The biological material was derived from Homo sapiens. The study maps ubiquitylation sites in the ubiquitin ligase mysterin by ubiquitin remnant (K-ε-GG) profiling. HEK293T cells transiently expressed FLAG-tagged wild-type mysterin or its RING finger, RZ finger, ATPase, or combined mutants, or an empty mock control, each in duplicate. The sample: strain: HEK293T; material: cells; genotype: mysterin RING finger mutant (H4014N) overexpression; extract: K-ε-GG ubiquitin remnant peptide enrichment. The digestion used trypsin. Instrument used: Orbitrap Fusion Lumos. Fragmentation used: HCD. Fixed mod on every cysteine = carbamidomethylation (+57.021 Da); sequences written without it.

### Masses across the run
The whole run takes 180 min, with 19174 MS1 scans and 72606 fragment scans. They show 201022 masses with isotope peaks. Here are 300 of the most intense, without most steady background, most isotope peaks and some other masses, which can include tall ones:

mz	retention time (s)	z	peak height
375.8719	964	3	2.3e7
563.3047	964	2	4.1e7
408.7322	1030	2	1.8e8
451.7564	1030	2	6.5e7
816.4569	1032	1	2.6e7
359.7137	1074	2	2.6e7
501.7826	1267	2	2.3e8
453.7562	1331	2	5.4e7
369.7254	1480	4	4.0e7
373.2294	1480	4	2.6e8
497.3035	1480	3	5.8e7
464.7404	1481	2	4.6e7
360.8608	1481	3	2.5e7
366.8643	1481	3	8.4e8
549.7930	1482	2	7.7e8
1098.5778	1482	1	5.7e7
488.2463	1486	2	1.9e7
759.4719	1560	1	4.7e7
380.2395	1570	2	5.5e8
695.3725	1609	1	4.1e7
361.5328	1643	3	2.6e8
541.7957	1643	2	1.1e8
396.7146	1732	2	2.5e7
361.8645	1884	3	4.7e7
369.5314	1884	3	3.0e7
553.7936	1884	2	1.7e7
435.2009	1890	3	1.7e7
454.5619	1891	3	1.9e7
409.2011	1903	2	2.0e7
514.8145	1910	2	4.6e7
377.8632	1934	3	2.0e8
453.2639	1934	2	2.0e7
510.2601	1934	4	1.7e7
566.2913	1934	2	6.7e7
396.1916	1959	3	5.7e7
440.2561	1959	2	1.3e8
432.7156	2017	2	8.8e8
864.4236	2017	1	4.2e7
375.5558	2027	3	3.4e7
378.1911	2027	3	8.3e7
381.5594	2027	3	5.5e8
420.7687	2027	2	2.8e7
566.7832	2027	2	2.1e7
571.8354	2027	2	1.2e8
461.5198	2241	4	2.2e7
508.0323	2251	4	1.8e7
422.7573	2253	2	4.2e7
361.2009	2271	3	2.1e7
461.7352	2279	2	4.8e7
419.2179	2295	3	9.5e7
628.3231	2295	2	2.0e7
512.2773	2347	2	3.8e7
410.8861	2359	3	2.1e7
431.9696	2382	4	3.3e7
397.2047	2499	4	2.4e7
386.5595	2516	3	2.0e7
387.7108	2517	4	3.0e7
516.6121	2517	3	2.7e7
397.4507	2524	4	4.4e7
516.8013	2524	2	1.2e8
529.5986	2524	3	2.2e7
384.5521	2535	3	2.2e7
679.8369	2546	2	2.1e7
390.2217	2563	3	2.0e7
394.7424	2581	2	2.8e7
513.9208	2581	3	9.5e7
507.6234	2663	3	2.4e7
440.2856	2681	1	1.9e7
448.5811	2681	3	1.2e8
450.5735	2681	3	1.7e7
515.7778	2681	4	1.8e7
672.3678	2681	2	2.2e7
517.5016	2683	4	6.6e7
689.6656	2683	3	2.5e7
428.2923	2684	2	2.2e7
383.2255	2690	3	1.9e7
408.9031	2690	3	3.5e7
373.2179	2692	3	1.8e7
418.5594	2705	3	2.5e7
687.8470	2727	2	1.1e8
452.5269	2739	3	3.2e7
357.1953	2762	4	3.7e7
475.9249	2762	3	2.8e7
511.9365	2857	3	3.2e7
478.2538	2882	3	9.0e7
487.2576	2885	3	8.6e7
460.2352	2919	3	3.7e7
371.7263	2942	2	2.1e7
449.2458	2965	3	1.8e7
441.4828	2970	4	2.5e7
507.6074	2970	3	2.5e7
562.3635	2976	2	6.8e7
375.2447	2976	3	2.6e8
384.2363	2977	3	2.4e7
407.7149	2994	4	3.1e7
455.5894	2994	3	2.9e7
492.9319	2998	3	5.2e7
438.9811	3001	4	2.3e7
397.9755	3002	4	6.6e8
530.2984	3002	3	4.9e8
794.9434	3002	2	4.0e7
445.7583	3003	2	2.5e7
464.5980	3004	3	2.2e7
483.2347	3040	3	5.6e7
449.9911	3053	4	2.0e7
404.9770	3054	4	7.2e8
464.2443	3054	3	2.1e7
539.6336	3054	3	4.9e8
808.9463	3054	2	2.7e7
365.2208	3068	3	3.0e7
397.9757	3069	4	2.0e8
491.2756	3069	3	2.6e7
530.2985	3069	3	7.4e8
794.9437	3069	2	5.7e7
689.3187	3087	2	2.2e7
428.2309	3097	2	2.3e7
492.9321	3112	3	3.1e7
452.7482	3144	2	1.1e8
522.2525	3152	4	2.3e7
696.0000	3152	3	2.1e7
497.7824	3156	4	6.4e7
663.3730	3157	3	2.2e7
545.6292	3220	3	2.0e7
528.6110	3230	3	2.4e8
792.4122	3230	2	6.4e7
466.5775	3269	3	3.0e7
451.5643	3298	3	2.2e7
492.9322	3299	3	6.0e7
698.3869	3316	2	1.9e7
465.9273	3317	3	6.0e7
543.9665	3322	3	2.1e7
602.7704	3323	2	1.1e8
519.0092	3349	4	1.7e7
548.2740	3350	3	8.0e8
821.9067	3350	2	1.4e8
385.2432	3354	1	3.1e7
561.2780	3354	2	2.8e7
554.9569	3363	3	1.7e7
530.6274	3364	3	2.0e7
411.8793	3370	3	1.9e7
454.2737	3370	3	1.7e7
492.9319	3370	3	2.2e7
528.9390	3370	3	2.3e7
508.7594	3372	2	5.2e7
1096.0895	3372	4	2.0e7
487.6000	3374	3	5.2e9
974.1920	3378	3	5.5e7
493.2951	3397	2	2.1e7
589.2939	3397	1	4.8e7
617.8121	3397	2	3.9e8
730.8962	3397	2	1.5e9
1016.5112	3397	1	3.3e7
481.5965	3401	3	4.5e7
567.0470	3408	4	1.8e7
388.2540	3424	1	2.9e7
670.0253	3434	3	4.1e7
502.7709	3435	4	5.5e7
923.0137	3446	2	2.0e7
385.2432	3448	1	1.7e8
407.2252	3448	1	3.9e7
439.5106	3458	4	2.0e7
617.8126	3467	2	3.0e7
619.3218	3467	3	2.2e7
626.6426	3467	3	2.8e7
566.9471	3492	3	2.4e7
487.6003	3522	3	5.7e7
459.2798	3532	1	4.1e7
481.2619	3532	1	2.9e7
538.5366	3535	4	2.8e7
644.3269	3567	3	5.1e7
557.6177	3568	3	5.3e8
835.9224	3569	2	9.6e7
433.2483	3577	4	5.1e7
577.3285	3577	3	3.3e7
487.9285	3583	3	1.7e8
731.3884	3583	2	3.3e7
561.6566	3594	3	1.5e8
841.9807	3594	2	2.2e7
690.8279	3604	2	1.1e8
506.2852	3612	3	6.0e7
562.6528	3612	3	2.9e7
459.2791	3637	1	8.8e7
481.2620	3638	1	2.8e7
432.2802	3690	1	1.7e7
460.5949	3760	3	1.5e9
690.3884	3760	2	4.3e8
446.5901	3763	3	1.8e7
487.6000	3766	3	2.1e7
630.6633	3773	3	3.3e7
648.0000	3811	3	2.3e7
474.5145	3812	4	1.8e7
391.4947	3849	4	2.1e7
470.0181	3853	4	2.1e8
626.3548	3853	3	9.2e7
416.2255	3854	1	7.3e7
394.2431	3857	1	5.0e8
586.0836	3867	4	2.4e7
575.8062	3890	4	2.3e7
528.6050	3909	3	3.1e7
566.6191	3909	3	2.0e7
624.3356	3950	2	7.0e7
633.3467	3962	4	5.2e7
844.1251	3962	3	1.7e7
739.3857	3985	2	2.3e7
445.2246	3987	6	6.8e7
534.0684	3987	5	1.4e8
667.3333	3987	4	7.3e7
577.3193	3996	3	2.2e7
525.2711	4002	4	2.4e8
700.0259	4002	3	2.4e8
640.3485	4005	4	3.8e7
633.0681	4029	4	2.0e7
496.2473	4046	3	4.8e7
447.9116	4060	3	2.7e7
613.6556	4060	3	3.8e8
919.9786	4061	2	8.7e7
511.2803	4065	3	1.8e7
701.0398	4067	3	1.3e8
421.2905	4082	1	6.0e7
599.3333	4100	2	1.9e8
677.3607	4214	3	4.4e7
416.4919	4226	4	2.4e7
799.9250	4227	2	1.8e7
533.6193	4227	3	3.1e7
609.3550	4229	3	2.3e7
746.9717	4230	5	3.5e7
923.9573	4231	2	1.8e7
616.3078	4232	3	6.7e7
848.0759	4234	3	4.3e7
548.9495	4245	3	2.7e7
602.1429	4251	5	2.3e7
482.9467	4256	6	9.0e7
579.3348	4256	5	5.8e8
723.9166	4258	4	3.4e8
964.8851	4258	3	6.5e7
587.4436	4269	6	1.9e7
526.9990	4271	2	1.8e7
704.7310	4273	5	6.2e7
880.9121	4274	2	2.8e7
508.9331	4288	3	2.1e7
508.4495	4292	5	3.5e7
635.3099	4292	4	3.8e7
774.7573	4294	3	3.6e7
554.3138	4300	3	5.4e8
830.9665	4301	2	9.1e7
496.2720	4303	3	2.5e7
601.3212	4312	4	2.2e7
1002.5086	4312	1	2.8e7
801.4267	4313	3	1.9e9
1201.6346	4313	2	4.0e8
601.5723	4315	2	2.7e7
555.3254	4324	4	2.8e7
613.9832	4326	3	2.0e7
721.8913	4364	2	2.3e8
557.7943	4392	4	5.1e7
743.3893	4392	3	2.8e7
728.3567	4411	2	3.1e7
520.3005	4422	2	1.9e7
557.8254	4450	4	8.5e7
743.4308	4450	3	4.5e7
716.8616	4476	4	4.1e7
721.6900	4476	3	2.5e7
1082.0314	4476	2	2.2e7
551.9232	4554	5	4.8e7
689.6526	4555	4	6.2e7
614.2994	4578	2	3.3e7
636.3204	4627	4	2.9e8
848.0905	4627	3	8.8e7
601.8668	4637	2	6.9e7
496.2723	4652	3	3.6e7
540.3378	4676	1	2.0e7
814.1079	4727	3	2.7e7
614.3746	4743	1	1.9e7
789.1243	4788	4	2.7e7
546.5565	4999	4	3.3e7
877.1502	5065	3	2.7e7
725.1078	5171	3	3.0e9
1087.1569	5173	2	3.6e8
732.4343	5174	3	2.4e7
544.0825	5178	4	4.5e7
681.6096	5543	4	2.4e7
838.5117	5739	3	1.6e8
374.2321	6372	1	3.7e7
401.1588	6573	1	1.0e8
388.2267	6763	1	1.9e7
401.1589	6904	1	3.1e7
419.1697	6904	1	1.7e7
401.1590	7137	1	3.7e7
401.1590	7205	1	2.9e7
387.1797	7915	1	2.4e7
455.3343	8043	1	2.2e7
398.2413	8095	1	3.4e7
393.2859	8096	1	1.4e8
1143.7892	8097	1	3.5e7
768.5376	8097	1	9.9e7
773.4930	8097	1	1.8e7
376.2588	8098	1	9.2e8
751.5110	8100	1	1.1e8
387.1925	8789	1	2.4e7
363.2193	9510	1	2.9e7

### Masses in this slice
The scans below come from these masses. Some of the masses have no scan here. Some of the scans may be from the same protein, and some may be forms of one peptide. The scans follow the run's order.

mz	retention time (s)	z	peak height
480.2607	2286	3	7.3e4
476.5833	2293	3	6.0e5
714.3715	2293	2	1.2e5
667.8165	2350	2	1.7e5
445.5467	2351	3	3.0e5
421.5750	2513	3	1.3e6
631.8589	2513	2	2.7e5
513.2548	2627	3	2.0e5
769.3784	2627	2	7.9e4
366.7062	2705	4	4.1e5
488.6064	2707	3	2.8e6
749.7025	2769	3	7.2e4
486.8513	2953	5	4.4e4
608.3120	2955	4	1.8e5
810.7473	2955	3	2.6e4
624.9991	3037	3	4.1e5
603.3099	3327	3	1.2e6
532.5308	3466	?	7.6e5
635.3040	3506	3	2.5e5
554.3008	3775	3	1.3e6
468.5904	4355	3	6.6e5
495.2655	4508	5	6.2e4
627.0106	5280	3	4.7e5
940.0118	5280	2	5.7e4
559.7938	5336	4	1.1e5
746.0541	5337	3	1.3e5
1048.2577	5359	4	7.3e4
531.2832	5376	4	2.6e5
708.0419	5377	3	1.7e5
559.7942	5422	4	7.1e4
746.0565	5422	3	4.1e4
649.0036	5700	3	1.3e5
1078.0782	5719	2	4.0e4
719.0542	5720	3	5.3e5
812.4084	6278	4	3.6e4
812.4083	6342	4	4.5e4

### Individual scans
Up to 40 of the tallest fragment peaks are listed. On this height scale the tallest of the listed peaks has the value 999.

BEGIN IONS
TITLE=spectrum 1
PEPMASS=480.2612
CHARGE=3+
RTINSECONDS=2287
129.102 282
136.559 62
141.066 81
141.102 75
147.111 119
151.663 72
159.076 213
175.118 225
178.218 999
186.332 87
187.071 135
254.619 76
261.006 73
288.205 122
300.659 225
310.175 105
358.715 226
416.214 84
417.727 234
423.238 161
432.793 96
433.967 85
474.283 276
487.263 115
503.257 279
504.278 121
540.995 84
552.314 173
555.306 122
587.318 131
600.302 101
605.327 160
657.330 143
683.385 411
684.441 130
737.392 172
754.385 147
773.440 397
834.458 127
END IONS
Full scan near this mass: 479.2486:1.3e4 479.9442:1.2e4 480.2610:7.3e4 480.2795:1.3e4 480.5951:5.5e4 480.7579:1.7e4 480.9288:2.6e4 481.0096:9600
Leading candidate: KFVETPGQK(+114.04)YK, 0.99
Identified fragments: 129.10: y1-18, 417.73: y6(2+), 552.31: y3, 737.39: y5, 605.33: b5, 587.32: b5-18, 834.46: y6, 504.28: b4, 147.11: y1, 487.26: b4-17, 310.18: y2

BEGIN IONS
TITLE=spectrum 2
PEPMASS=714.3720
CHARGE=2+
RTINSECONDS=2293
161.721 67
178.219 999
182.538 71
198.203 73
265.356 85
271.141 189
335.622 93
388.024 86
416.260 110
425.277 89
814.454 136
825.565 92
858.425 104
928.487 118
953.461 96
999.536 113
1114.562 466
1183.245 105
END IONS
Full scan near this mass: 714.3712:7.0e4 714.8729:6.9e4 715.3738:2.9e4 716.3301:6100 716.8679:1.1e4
Leading candidate: AK(+114.04)DANNGNLQLR, 0.90
Identified fragments: 1114.56: y10, 814.45: y7, 928.49: y8, 999.54: y9, 416.26: y3

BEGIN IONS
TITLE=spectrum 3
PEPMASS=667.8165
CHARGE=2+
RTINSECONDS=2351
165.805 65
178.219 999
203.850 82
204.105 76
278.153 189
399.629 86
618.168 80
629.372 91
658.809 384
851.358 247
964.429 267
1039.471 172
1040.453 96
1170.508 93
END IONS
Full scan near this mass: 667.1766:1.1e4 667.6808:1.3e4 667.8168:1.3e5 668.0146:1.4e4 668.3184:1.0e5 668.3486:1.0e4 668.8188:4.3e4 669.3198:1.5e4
Leading candidate: QK(+114.04)LEEDAEMK, 0.90
Identified fragments: 658.81: precursor-18(2+), 964.43: y8, 851.36: y7, 278.15: y2, 1039.47: b8-18, 1040.45: b8-17, 1170.51: b9-18

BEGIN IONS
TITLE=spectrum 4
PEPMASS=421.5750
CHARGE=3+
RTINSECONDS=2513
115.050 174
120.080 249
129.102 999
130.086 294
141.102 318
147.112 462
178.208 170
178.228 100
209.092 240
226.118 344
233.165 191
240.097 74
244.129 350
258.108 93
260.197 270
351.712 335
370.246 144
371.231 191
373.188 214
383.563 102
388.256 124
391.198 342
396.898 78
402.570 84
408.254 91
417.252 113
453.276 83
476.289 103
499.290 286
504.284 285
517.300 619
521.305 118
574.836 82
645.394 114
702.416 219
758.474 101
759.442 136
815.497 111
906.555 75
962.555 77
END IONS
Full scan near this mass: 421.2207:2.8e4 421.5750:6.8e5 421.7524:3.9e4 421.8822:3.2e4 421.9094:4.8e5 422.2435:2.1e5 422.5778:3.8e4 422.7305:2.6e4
Leading candidate: DKFLK(+114.04)EQIK, 0.99
Identified fragments: 129.10: y1-18, 517.30: y4, 147.11: y1, 244.13: b2, 226.12: b2-18, 391.20: b3, 130.09: y1-17, 499.29: y4-18, 504.28: b4, 260.20: y2, 120.08: F immonium, 373.19: b3-18, 371.23: y3-17, 370.25: y3-18, 759.44: y5, 388.26: y3, 476.29: a4, 258.11: internal EQ, 240.10: internal EQ-18

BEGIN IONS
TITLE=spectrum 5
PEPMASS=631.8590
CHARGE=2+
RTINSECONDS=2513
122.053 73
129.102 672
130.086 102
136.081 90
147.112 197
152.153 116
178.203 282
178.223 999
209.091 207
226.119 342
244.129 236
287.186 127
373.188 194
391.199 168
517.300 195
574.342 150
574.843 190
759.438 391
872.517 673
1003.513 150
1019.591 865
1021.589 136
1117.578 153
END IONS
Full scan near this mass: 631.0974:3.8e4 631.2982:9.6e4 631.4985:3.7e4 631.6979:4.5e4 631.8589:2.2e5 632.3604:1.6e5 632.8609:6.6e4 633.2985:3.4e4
Same neutral mass as scan 4, in a different charge state and at about the same time. The peaks in common include that scan's b2, b3, y1, y4 and y5.
Leading candidate: DKFLK(+114.04)EQIK, 0.99
Identified fragments: 1019.59: y7, 872.52: y6, 129.10: y1-18, 759.44: y5, 226.12: b2-18, 244.13: b2, 147.11: y1, 517.30: y4, 373.19: b3-18, 574.84: y8(2+)+i, 391.20: b3, 574.34: y8(2+), 1003.51: b7, 130.09: y1-17

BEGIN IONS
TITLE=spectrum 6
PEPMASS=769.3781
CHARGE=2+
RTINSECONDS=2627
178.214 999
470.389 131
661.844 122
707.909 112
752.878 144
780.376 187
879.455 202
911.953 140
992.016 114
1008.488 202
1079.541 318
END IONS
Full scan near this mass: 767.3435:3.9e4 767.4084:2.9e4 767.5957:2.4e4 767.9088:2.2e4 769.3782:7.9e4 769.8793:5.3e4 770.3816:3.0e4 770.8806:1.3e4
Leading candidate: TDK(+114.04)AEVVNGYEAK, 0.90
Identified fragments: 1079.54: y10, 1008.49: y9, 879.46: y8, 780.38: y7

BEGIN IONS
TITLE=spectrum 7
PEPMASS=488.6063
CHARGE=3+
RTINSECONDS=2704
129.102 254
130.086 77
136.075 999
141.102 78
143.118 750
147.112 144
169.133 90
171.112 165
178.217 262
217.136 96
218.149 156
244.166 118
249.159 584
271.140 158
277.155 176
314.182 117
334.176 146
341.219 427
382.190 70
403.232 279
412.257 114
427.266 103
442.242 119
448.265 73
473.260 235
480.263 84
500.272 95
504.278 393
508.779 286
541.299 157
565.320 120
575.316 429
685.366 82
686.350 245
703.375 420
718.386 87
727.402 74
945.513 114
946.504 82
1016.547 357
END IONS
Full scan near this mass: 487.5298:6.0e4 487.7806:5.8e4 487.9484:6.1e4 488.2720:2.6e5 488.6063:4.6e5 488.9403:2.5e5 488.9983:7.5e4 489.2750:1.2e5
Leading candidate: LMHK(+114.04)LSVEAPPK, 0.99
Identified fragments: 341.22: y3, 129.10: y1-18, 171.11: y3(2+), 541.30: y5, 147.11: y1, 244.17: y2, 412.26: y4, 217.14: a2, 130.09: y1-17, 727.40: y7, 382.19: b3

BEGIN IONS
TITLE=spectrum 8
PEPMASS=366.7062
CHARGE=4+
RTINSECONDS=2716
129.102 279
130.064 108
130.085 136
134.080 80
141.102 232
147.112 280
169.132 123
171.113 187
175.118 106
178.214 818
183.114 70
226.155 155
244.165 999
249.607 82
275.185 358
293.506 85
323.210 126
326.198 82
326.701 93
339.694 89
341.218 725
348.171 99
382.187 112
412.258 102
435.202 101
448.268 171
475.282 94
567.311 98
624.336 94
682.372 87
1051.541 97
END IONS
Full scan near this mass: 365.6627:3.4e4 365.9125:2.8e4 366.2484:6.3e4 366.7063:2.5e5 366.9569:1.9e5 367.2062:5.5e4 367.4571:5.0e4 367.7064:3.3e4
The same neutral mass as scan 7, in a different charge state and at about the same time. Recurring here: that scan's b3, y1, y2, y3, y3(2+) and y4.
Leading candidate: LMHK(+114.04)LSVEAPPK, 0.99
Identified fragments: 244.17: y2, 341.22: y3, 147.11: y1, 129.10: y1-18, 171.11: y3(2+), 226.16: y2-18, 130.09: y1-17, 323.21: y3-18, 382.19: b3, 412.26: y4, 624.34: b4

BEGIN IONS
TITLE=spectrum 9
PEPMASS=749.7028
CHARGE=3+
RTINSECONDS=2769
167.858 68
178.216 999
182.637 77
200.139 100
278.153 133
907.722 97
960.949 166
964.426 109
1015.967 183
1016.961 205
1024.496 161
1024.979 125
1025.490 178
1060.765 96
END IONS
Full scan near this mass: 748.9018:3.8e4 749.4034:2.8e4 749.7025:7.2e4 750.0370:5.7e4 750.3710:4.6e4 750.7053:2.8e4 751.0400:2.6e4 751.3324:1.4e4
Leading candidate: AKQEQEAKQK(+114.04)LEEDAEMK, 0.30; alternatively AKQEQEAK(+114.04)QKLEEDAEMK, 0.30
Identified fragments (top candidate): 1015.97: y16-17(2+), 1024.50: y16(2+), 278.15: y2, 964.43: y8, 200.14: b2

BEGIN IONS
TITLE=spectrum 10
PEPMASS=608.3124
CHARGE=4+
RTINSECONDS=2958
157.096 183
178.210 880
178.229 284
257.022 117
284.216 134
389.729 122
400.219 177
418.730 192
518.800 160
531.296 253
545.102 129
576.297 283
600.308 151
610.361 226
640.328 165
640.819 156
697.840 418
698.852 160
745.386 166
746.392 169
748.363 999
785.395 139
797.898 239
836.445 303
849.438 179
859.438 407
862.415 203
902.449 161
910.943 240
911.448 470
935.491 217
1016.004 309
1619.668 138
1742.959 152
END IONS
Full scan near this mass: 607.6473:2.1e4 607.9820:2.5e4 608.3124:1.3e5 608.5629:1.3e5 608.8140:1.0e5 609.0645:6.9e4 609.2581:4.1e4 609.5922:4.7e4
Leading candidate: SPSKPLPEVTDEYKNDVK(+114.04)NR, 0.98
Identified fragments: 748.36: y11(2+), 911.45: y14(2+)+i, 697.84: y10(2+), 859.44: y6, 1016.00: y16(2+), 836.45: b8, 576.30: b11(2+), 531.30: y3, 910.94: y14(2+), 797.90: y12(2+), 610.36: b6, 862.42: y13(2+), 418.73: b8(2+), 157.10: a2, 400.22: b4, 745.39: y5, 640.33: y9(2+), 640.82: b12(2+)

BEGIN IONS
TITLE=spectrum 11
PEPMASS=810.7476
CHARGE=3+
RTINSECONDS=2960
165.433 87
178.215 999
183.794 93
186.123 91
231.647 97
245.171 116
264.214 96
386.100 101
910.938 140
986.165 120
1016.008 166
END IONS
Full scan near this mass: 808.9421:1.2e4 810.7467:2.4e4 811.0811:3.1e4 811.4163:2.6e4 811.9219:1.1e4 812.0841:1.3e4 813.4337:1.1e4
Leading candidate: SPSKPLPEVTDEYK(+114.04)NDVKNR, 0.30; alternatively SPSKPLPEVTDEYKNDVK(+114.04)NR, 0.30
Identified fragments (top candidate): 1016.01: y16(2+), 910.94: y14(2+)

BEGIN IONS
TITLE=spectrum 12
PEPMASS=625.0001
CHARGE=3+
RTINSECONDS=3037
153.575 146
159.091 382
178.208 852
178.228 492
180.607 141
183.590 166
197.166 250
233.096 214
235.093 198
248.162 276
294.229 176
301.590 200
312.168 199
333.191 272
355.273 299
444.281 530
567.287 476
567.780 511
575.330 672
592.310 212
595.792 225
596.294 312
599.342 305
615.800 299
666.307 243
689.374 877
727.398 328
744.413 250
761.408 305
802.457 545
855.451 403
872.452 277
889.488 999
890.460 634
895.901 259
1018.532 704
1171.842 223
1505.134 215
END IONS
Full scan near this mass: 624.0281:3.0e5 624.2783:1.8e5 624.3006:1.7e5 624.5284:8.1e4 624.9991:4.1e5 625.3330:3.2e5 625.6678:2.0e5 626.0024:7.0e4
Leading candidate: KIIEDQQESLNK(+114.04)WK, 0.98
Identified fragments: 889.49: y6, 689.37: y4, 1018.53: y7, 575.33: y3, 802.46: y5, 855.45: b7, 159.09: W immonium, 727.40: b6, 599.34: b5, 355.27: b3, 333.19: y2

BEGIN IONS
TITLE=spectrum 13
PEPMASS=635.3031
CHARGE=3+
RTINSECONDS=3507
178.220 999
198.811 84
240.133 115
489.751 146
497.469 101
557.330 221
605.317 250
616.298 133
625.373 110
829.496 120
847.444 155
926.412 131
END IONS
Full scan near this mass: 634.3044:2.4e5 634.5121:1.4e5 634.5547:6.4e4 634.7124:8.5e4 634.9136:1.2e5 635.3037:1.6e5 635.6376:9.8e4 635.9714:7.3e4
Leading candidate: (-17.03)-QKLEEDAEMK(+114.04)SLEEK, 0.90
Identified fragments: 605.32: y5, 847.44: y6, 489.75: y7(2+), 926.41: b8, 240.13: b2

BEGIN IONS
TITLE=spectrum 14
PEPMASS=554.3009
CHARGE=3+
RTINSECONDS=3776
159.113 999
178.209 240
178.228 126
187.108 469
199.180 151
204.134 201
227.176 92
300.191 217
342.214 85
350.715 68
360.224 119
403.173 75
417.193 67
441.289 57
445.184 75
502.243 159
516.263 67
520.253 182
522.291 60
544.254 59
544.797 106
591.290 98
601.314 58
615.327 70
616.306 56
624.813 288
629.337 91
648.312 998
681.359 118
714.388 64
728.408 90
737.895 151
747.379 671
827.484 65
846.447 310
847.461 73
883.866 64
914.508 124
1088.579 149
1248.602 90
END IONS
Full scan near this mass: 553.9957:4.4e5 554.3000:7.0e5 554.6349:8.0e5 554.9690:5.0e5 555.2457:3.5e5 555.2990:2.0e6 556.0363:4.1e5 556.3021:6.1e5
Leading candidate: no peptide assigned

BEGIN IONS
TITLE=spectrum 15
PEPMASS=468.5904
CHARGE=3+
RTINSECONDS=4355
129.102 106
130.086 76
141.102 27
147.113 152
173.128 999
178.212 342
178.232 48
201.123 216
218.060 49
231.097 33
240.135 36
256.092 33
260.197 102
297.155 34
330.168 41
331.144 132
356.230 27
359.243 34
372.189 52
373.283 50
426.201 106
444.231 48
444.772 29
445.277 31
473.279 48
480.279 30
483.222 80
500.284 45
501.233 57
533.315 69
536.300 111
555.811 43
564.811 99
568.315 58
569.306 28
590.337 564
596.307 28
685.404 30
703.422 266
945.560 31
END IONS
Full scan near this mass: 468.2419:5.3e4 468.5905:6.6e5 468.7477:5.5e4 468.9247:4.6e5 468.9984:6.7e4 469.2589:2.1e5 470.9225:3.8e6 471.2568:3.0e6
Leading candidate: SLEEK(+114.04)IGCLLK, 0.99
Identified fragments: 173.13: a2, 590.34: y5, 703.42: y6, 201.12: b2, 147.11: y1, 331.14: internal IGC, 129.10: y1-18, 260.20: y2, 483.22: internal EEK(+114.04)-18, 130.09: y1-17, 533.32: y4, 501.23: internal EEK(+114.04), 372.19: internal EK(+114.04), 373.28: y3, 218.06: internal GC, 444.23: internal IGCL, 473.28: y7(2+), 330.17: b3, 945.56: y7, 356.23: internal K(+114.04)I

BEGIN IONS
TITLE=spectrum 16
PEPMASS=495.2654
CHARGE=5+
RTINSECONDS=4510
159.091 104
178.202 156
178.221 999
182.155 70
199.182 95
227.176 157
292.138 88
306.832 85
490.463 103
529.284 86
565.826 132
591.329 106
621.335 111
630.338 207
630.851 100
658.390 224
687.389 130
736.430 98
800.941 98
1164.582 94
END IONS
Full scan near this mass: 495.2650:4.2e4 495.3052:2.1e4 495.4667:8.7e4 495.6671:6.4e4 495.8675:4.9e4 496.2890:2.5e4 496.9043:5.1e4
Leading candidate: NK(+114.04)EVTWEVLEGEVEKEALKK, 0.60
Identified fragments: 630.34: y11(2+), 565.83: y10(2+), 621.34: y11-18(2+), 159.09: W immonium, 800.94: y14(2+), 736.43: y13(2+)

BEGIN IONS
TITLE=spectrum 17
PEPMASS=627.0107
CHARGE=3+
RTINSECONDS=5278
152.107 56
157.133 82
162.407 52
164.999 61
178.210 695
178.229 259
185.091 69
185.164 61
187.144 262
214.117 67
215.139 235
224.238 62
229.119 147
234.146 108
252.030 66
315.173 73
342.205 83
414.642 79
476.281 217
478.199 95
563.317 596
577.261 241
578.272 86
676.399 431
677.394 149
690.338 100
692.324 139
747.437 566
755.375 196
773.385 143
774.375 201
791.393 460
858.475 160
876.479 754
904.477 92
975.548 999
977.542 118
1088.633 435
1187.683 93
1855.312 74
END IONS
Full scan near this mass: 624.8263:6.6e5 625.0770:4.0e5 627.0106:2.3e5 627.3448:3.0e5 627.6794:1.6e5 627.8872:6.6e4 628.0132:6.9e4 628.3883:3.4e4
Leading candidate: LTTDFNVIVEALSK(+114.04)SK, 0.99
Identified fragments: 975.55: y8, 876.48: y7, 563.32: y4, 747.44: y6, 791.39: b7, 1088.63: y9, 676.40: y5, 187.14: a2, 215.14: b2, 476.28: y3, 774.38: b7-17, 858.48: y7-18, 229.12: internal VE, 773.39: b7-18, 692.32: b6, 234.15: y2, 904.48: b8, 342.21: internal IVE, 214.12: internal NV

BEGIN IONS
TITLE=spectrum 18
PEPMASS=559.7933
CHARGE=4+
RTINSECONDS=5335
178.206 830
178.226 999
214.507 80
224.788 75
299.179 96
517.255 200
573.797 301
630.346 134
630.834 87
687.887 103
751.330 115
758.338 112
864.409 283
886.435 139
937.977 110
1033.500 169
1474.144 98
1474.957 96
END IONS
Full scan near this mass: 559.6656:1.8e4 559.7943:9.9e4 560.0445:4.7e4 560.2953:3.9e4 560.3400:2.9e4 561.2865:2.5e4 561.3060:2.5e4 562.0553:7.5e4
Leading candidate: YK(+114.04)ETDLLILFKDDYFAK, 0.90
Identified fragments: 573.80: y9(2+), 864.41: b6, 517.26: y8(2+), 1033.50: y8, 886.44: y7, 630.35: y10(2+), 751.33: b5, 758.34: y6

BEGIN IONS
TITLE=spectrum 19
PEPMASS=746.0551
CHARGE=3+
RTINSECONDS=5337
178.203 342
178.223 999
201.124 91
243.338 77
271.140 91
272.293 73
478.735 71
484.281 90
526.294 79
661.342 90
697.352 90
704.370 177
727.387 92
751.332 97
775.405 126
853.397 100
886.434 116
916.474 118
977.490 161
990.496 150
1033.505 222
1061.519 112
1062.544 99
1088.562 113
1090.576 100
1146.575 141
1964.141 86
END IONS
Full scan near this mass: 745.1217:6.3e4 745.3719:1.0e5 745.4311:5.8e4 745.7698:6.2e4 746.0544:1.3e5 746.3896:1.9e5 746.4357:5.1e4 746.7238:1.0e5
The same neutral mass as scan 18, at another charge and at about the same time. Shared peaks include that scan's b5, y7 and y8.
Leading candidate: YK(+114.04)ETDLLILFKDDYFAK, 0.90
Identified fragments: 1033.51: y8, 977.49: b7, 1146.58: y9, 886.43: y7, 1090.58: b8, 751.33: b5, 201.12: y2-17

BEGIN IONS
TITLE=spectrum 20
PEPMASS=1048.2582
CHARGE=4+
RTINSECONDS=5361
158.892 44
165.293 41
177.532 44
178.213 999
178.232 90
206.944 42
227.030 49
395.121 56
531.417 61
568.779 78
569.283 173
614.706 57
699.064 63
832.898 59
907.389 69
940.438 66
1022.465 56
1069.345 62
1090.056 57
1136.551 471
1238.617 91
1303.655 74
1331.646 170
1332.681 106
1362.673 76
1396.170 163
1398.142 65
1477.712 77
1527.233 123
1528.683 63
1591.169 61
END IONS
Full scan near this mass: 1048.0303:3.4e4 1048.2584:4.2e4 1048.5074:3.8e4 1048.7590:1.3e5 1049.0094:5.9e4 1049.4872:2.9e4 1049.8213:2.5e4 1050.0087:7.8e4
Leading candidate: SK(+114.04)GHGFITPADGGPDIFLHISDVEGEYVPVEGDEVTYK at M+1, 0.60
Identified fragments: 1136.55: y10, 569.28: y10(2+)+i, 1331.65: b25(2+), 1396.17: b26(2+), 1527.23: b28(2+), 1238.62: b23(2+), 568.78: y10(2+), 1477.71: b27(2+), 940.44: y8, 832.90: b16(2+), 1022.47: y9-17

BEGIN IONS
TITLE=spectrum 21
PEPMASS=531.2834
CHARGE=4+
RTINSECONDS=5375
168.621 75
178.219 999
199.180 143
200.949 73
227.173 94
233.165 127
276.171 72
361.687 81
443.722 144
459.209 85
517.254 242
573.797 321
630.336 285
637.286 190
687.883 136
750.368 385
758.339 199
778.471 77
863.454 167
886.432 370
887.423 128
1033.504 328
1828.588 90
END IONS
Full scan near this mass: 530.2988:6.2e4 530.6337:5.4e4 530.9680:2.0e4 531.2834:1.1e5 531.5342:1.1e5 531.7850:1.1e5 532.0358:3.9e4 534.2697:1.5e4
Relative to scan 19, this peptide measures about 114.04 Da lighter. The peaks in common include scan 19's y7 and y8. Moved by the same mass: that scan's b5 to 637.29, b7 to 863.45.
Leading candidate: YKETDLLILFKDDYFAK, 0.90
Identified fragments: 750.37: b6, 886.43: y7, 1033.50: y8, 573.80: y9(2+), 630.34: y10(2+), 517.25: y8(2+), 758.34: y6, 637.29: b5, 863.45: b7, 443.72: y7(2+), 459.21: internal ETDL, 276.17: internal FK

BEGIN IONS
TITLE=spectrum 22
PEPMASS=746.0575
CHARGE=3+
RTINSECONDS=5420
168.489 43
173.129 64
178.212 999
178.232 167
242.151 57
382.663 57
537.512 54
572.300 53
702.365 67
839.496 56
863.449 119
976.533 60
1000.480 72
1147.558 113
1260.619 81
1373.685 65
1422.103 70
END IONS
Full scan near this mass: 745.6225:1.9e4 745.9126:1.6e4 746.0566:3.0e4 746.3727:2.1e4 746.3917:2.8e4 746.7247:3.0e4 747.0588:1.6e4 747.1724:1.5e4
Relative to scan 21, this peptide measures about 114.05 Da heavier. The peaks in common include scan 21's b7. Shifted by that mass: that scan's y7 to 1000.48, y8 to 1147.56.
Leading candidate: YKETDLLILFK(+114.04)DDYFAK, 0.85
Identified fragments: 863.45: b7, 1147.56: y8, 1260.62: y9, 1000.48: y7, 1373.69: y10, 976.53: b8

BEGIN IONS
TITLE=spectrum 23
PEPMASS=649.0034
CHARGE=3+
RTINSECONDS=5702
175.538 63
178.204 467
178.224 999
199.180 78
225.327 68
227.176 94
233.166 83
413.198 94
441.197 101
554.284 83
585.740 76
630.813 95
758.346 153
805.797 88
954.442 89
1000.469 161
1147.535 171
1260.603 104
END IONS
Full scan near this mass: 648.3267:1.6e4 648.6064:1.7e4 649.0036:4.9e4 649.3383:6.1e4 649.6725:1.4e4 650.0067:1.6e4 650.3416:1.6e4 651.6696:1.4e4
Leading candidate: ETDLLILFK(+114.04)DDYFAK, 0.80; alternatively ETDLLILFKDDYFAK(+114.04), 0.10
Identified fragments (top candidate): 1147.54: y8, 1000.47: y7, 441.20: b4-18, 630.81: y9(2+), 554.28: b5-18

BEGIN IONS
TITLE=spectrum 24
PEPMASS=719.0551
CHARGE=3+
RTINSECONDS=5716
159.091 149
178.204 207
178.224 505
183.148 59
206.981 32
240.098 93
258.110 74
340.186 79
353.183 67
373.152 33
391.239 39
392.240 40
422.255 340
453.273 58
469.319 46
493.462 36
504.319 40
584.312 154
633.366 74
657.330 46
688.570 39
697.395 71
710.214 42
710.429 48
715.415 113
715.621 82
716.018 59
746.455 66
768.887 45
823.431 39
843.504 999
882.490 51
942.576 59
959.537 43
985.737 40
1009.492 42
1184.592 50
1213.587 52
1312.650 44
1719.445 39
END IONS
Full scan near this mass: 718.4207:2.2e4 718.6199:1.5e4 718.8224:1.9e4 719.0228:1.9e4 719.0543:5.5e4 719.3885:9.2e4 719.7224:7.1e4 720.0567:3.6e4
Leading candidate: EQIK(+114.04)LDEGWVPLEIMIK, 0.90
Identified fragments: 843.50: y7, 422.26: y7(2+), 584.31: internal PLEIM, 159.09: W immonium, 240.10: b2-18, 340.19: internal PLE, 258.11: b2, 633.37: y5, 697.40: internal PLEIMI, 353.18: b3-18, 746.46: y6, 942.58: y8, 453.27: internal PLEI, 1213.59: b9, 1312.65: b10, 1009.49: b8-18, 504.32: y4, 823.43: b6-18, 391.24: y3, 373.15: internal EGW

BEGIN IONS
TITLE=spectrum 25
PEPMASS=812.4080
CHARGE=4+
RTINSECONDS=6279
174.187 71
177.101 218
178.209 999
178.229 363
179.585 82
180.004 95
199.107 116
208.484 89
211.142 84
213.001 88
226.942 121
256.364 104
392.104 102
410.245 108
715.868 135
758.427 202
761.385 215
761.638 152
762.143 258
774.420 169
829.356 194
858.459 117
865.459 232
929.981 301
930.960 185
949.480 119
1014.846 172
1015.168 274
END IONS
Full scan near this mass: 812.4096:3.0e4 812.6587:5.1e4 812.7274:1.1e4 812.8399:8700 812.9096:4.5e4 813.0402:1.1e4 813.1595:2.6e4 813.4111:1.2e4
Leading candidate: GFPTDATLDDIK(+114.04)EWLEDKGQVLNIQMR, 0.60
Identified fragments: 929.98: y15(2+), 865.46: y14(2+), 177.10: a2, 761.39: y25(4+), 1014.85: y25(3+), 774.42: y6, 761.64: y25(4+)+i, 715.87: y12(2+)

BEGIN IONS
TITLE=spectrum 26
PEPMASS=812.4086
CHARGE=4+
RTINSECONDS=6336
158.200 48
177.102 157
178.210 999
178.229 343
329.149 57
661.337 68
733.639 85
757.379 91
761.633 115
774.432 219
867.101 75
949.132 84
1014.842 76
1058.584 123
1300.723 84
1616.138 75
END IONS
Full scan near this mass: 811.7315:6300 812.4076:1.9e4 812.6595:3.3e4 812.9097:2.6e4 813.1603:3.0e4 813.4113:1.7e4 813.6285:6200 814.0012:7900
Leading candidate: GFPTDATLDDIKEWLEDK(+114.04)GQVLNIQMR, 0.50; alternatively GFPTDATLDDIK(+114.04)EWLEDKGQVLNIQMR, 0.10
Identified fragments (top candidate): 774.43: y6, 177.10: a2, 1058.58: y9, 1300.72: y10, 1014.84: y25(3+), 661.34: y5

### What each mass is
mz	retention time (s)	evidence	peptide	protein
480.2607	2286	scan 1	KFVETPGQK(+114.04)YK	SSB
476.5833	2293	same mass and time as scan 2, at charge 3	AK(+114.04)DANNGNLQLR	SSB
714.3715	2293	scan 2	AK(+114.04)DANNGNLQLR	SSB
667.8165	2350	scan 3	QK(+114.04)LEEDAEMK	SSB
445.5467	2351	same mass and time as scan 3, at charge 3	QK(+114.04)LEEDAEMK	SSB
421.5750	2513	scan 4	DKFLK(+114.04)EQIK	SSB
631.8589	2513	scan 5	DKFLK(+114.04)EQIK	SSB
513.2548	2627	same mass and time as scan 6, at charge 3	TDK(+114.04)AEVVNGYEAK	ANKRD13A
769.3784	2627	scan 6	TDK(+114.04)AEVVNGYEAK	ANKRD13A
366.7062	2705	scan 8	LMHK(+114.04)LSVEAPPK	IST1
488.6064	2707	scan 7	LMHK(+114.04)LSVEAPPK	IST1
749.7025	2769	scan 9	AKQEQEAKQK(+114.04)LEEDAEMK (only a guess)	SSB, if the peptide is right
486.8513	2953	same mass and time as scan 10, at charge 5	SPSKPLPEVTDEYKNDVK(+114.04)NR	SSB
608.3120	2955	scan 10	SPSKPLPEVTDEYKNDVK(+114.04)NR	SSB
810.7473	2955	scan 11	SPSKPLPEVTDEYK(+114.04)NDVKNR (only a guess)	SSB, if the peptide is right
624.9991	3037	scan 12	KIIEDQQESLNK(+114.04)WK	SSB
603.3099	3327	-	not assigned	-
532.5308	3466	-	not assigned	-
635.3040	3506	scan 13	(-17.03)-QKLEEDAEMK(+114.04)SLEEK	SSB
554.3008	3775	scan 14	not assigned	-
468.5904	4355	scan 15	SLEEK(+114.04)IGCLLK	SSB
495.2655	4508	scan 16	NK(+114.04)EVTWEVLEGEVEKEALKK (uncertain)	SSB, if the peptide is right
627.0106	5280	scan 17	LTTDFNVIVEALSK(+114.04)SK	SSB
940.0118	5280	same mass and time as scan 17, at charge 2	LTTDFNVIVEALSK(+114.04)SK	SSB
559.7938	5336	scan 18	YK(+114.04)ETDLLILFKDDYFAK	SSB
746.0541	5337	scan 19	YK(+114.04)ETDLLILFKDDYFAK	SSB
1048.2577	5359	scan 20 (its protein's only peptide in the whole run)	SK(+114.04)GHGFITPADGGPDIFLHISDVEGEYVPVEGDEVTYK at M+1 (uncertain)	CARHSP1, if the peptide is right (rests on one peptide)
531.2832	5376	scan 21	YKETDLLILFKDDYFAK	SSB
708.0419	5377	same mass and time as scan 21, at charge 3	YKETDLLILFKDDYFAK	SSB
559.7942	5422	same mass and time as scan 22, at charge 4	YKETDLLILFK(+114.04)DDYFAK	SSB
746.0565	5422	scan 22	YKETDLLILFK(+114.04)DDYFAK	SSB
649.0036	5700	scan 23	ETDLLILFK(+114.04)DDYFAK (site uncertain)	SSB
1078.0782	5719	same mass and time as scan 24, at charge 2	EQIK(+114.04)LDEGWVPLEIMIK	SSB
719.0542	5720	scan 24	EQIK(+114.04)LDEGWVPLEIMIK	SSB
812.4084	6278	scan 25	GFPTDATLDDIK(+114.04)EWLEDKGQVLNIQMR (uncertain)	SSB, if the peptide is right
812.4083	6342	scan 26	GFPTDATLDDIKEWLEDK(+114.04)GQVLNIQMR (only a guess)	SSB, if the peptide is right

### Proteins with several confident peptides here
- Scans 1, 2, 3, 4, 5, 10, 12, 13, 15, 17, 18, 19, 21, 22, 23 and 24: 12 peptides of Lupus La protein (SSB, P05455). These scans cover residues 33-54, 61-76, 92-111, 166-191, 215-235, 286-297 and 317-330 of its 408 residues. Scans 9, 11, 16, 25 and 26 may belong here too.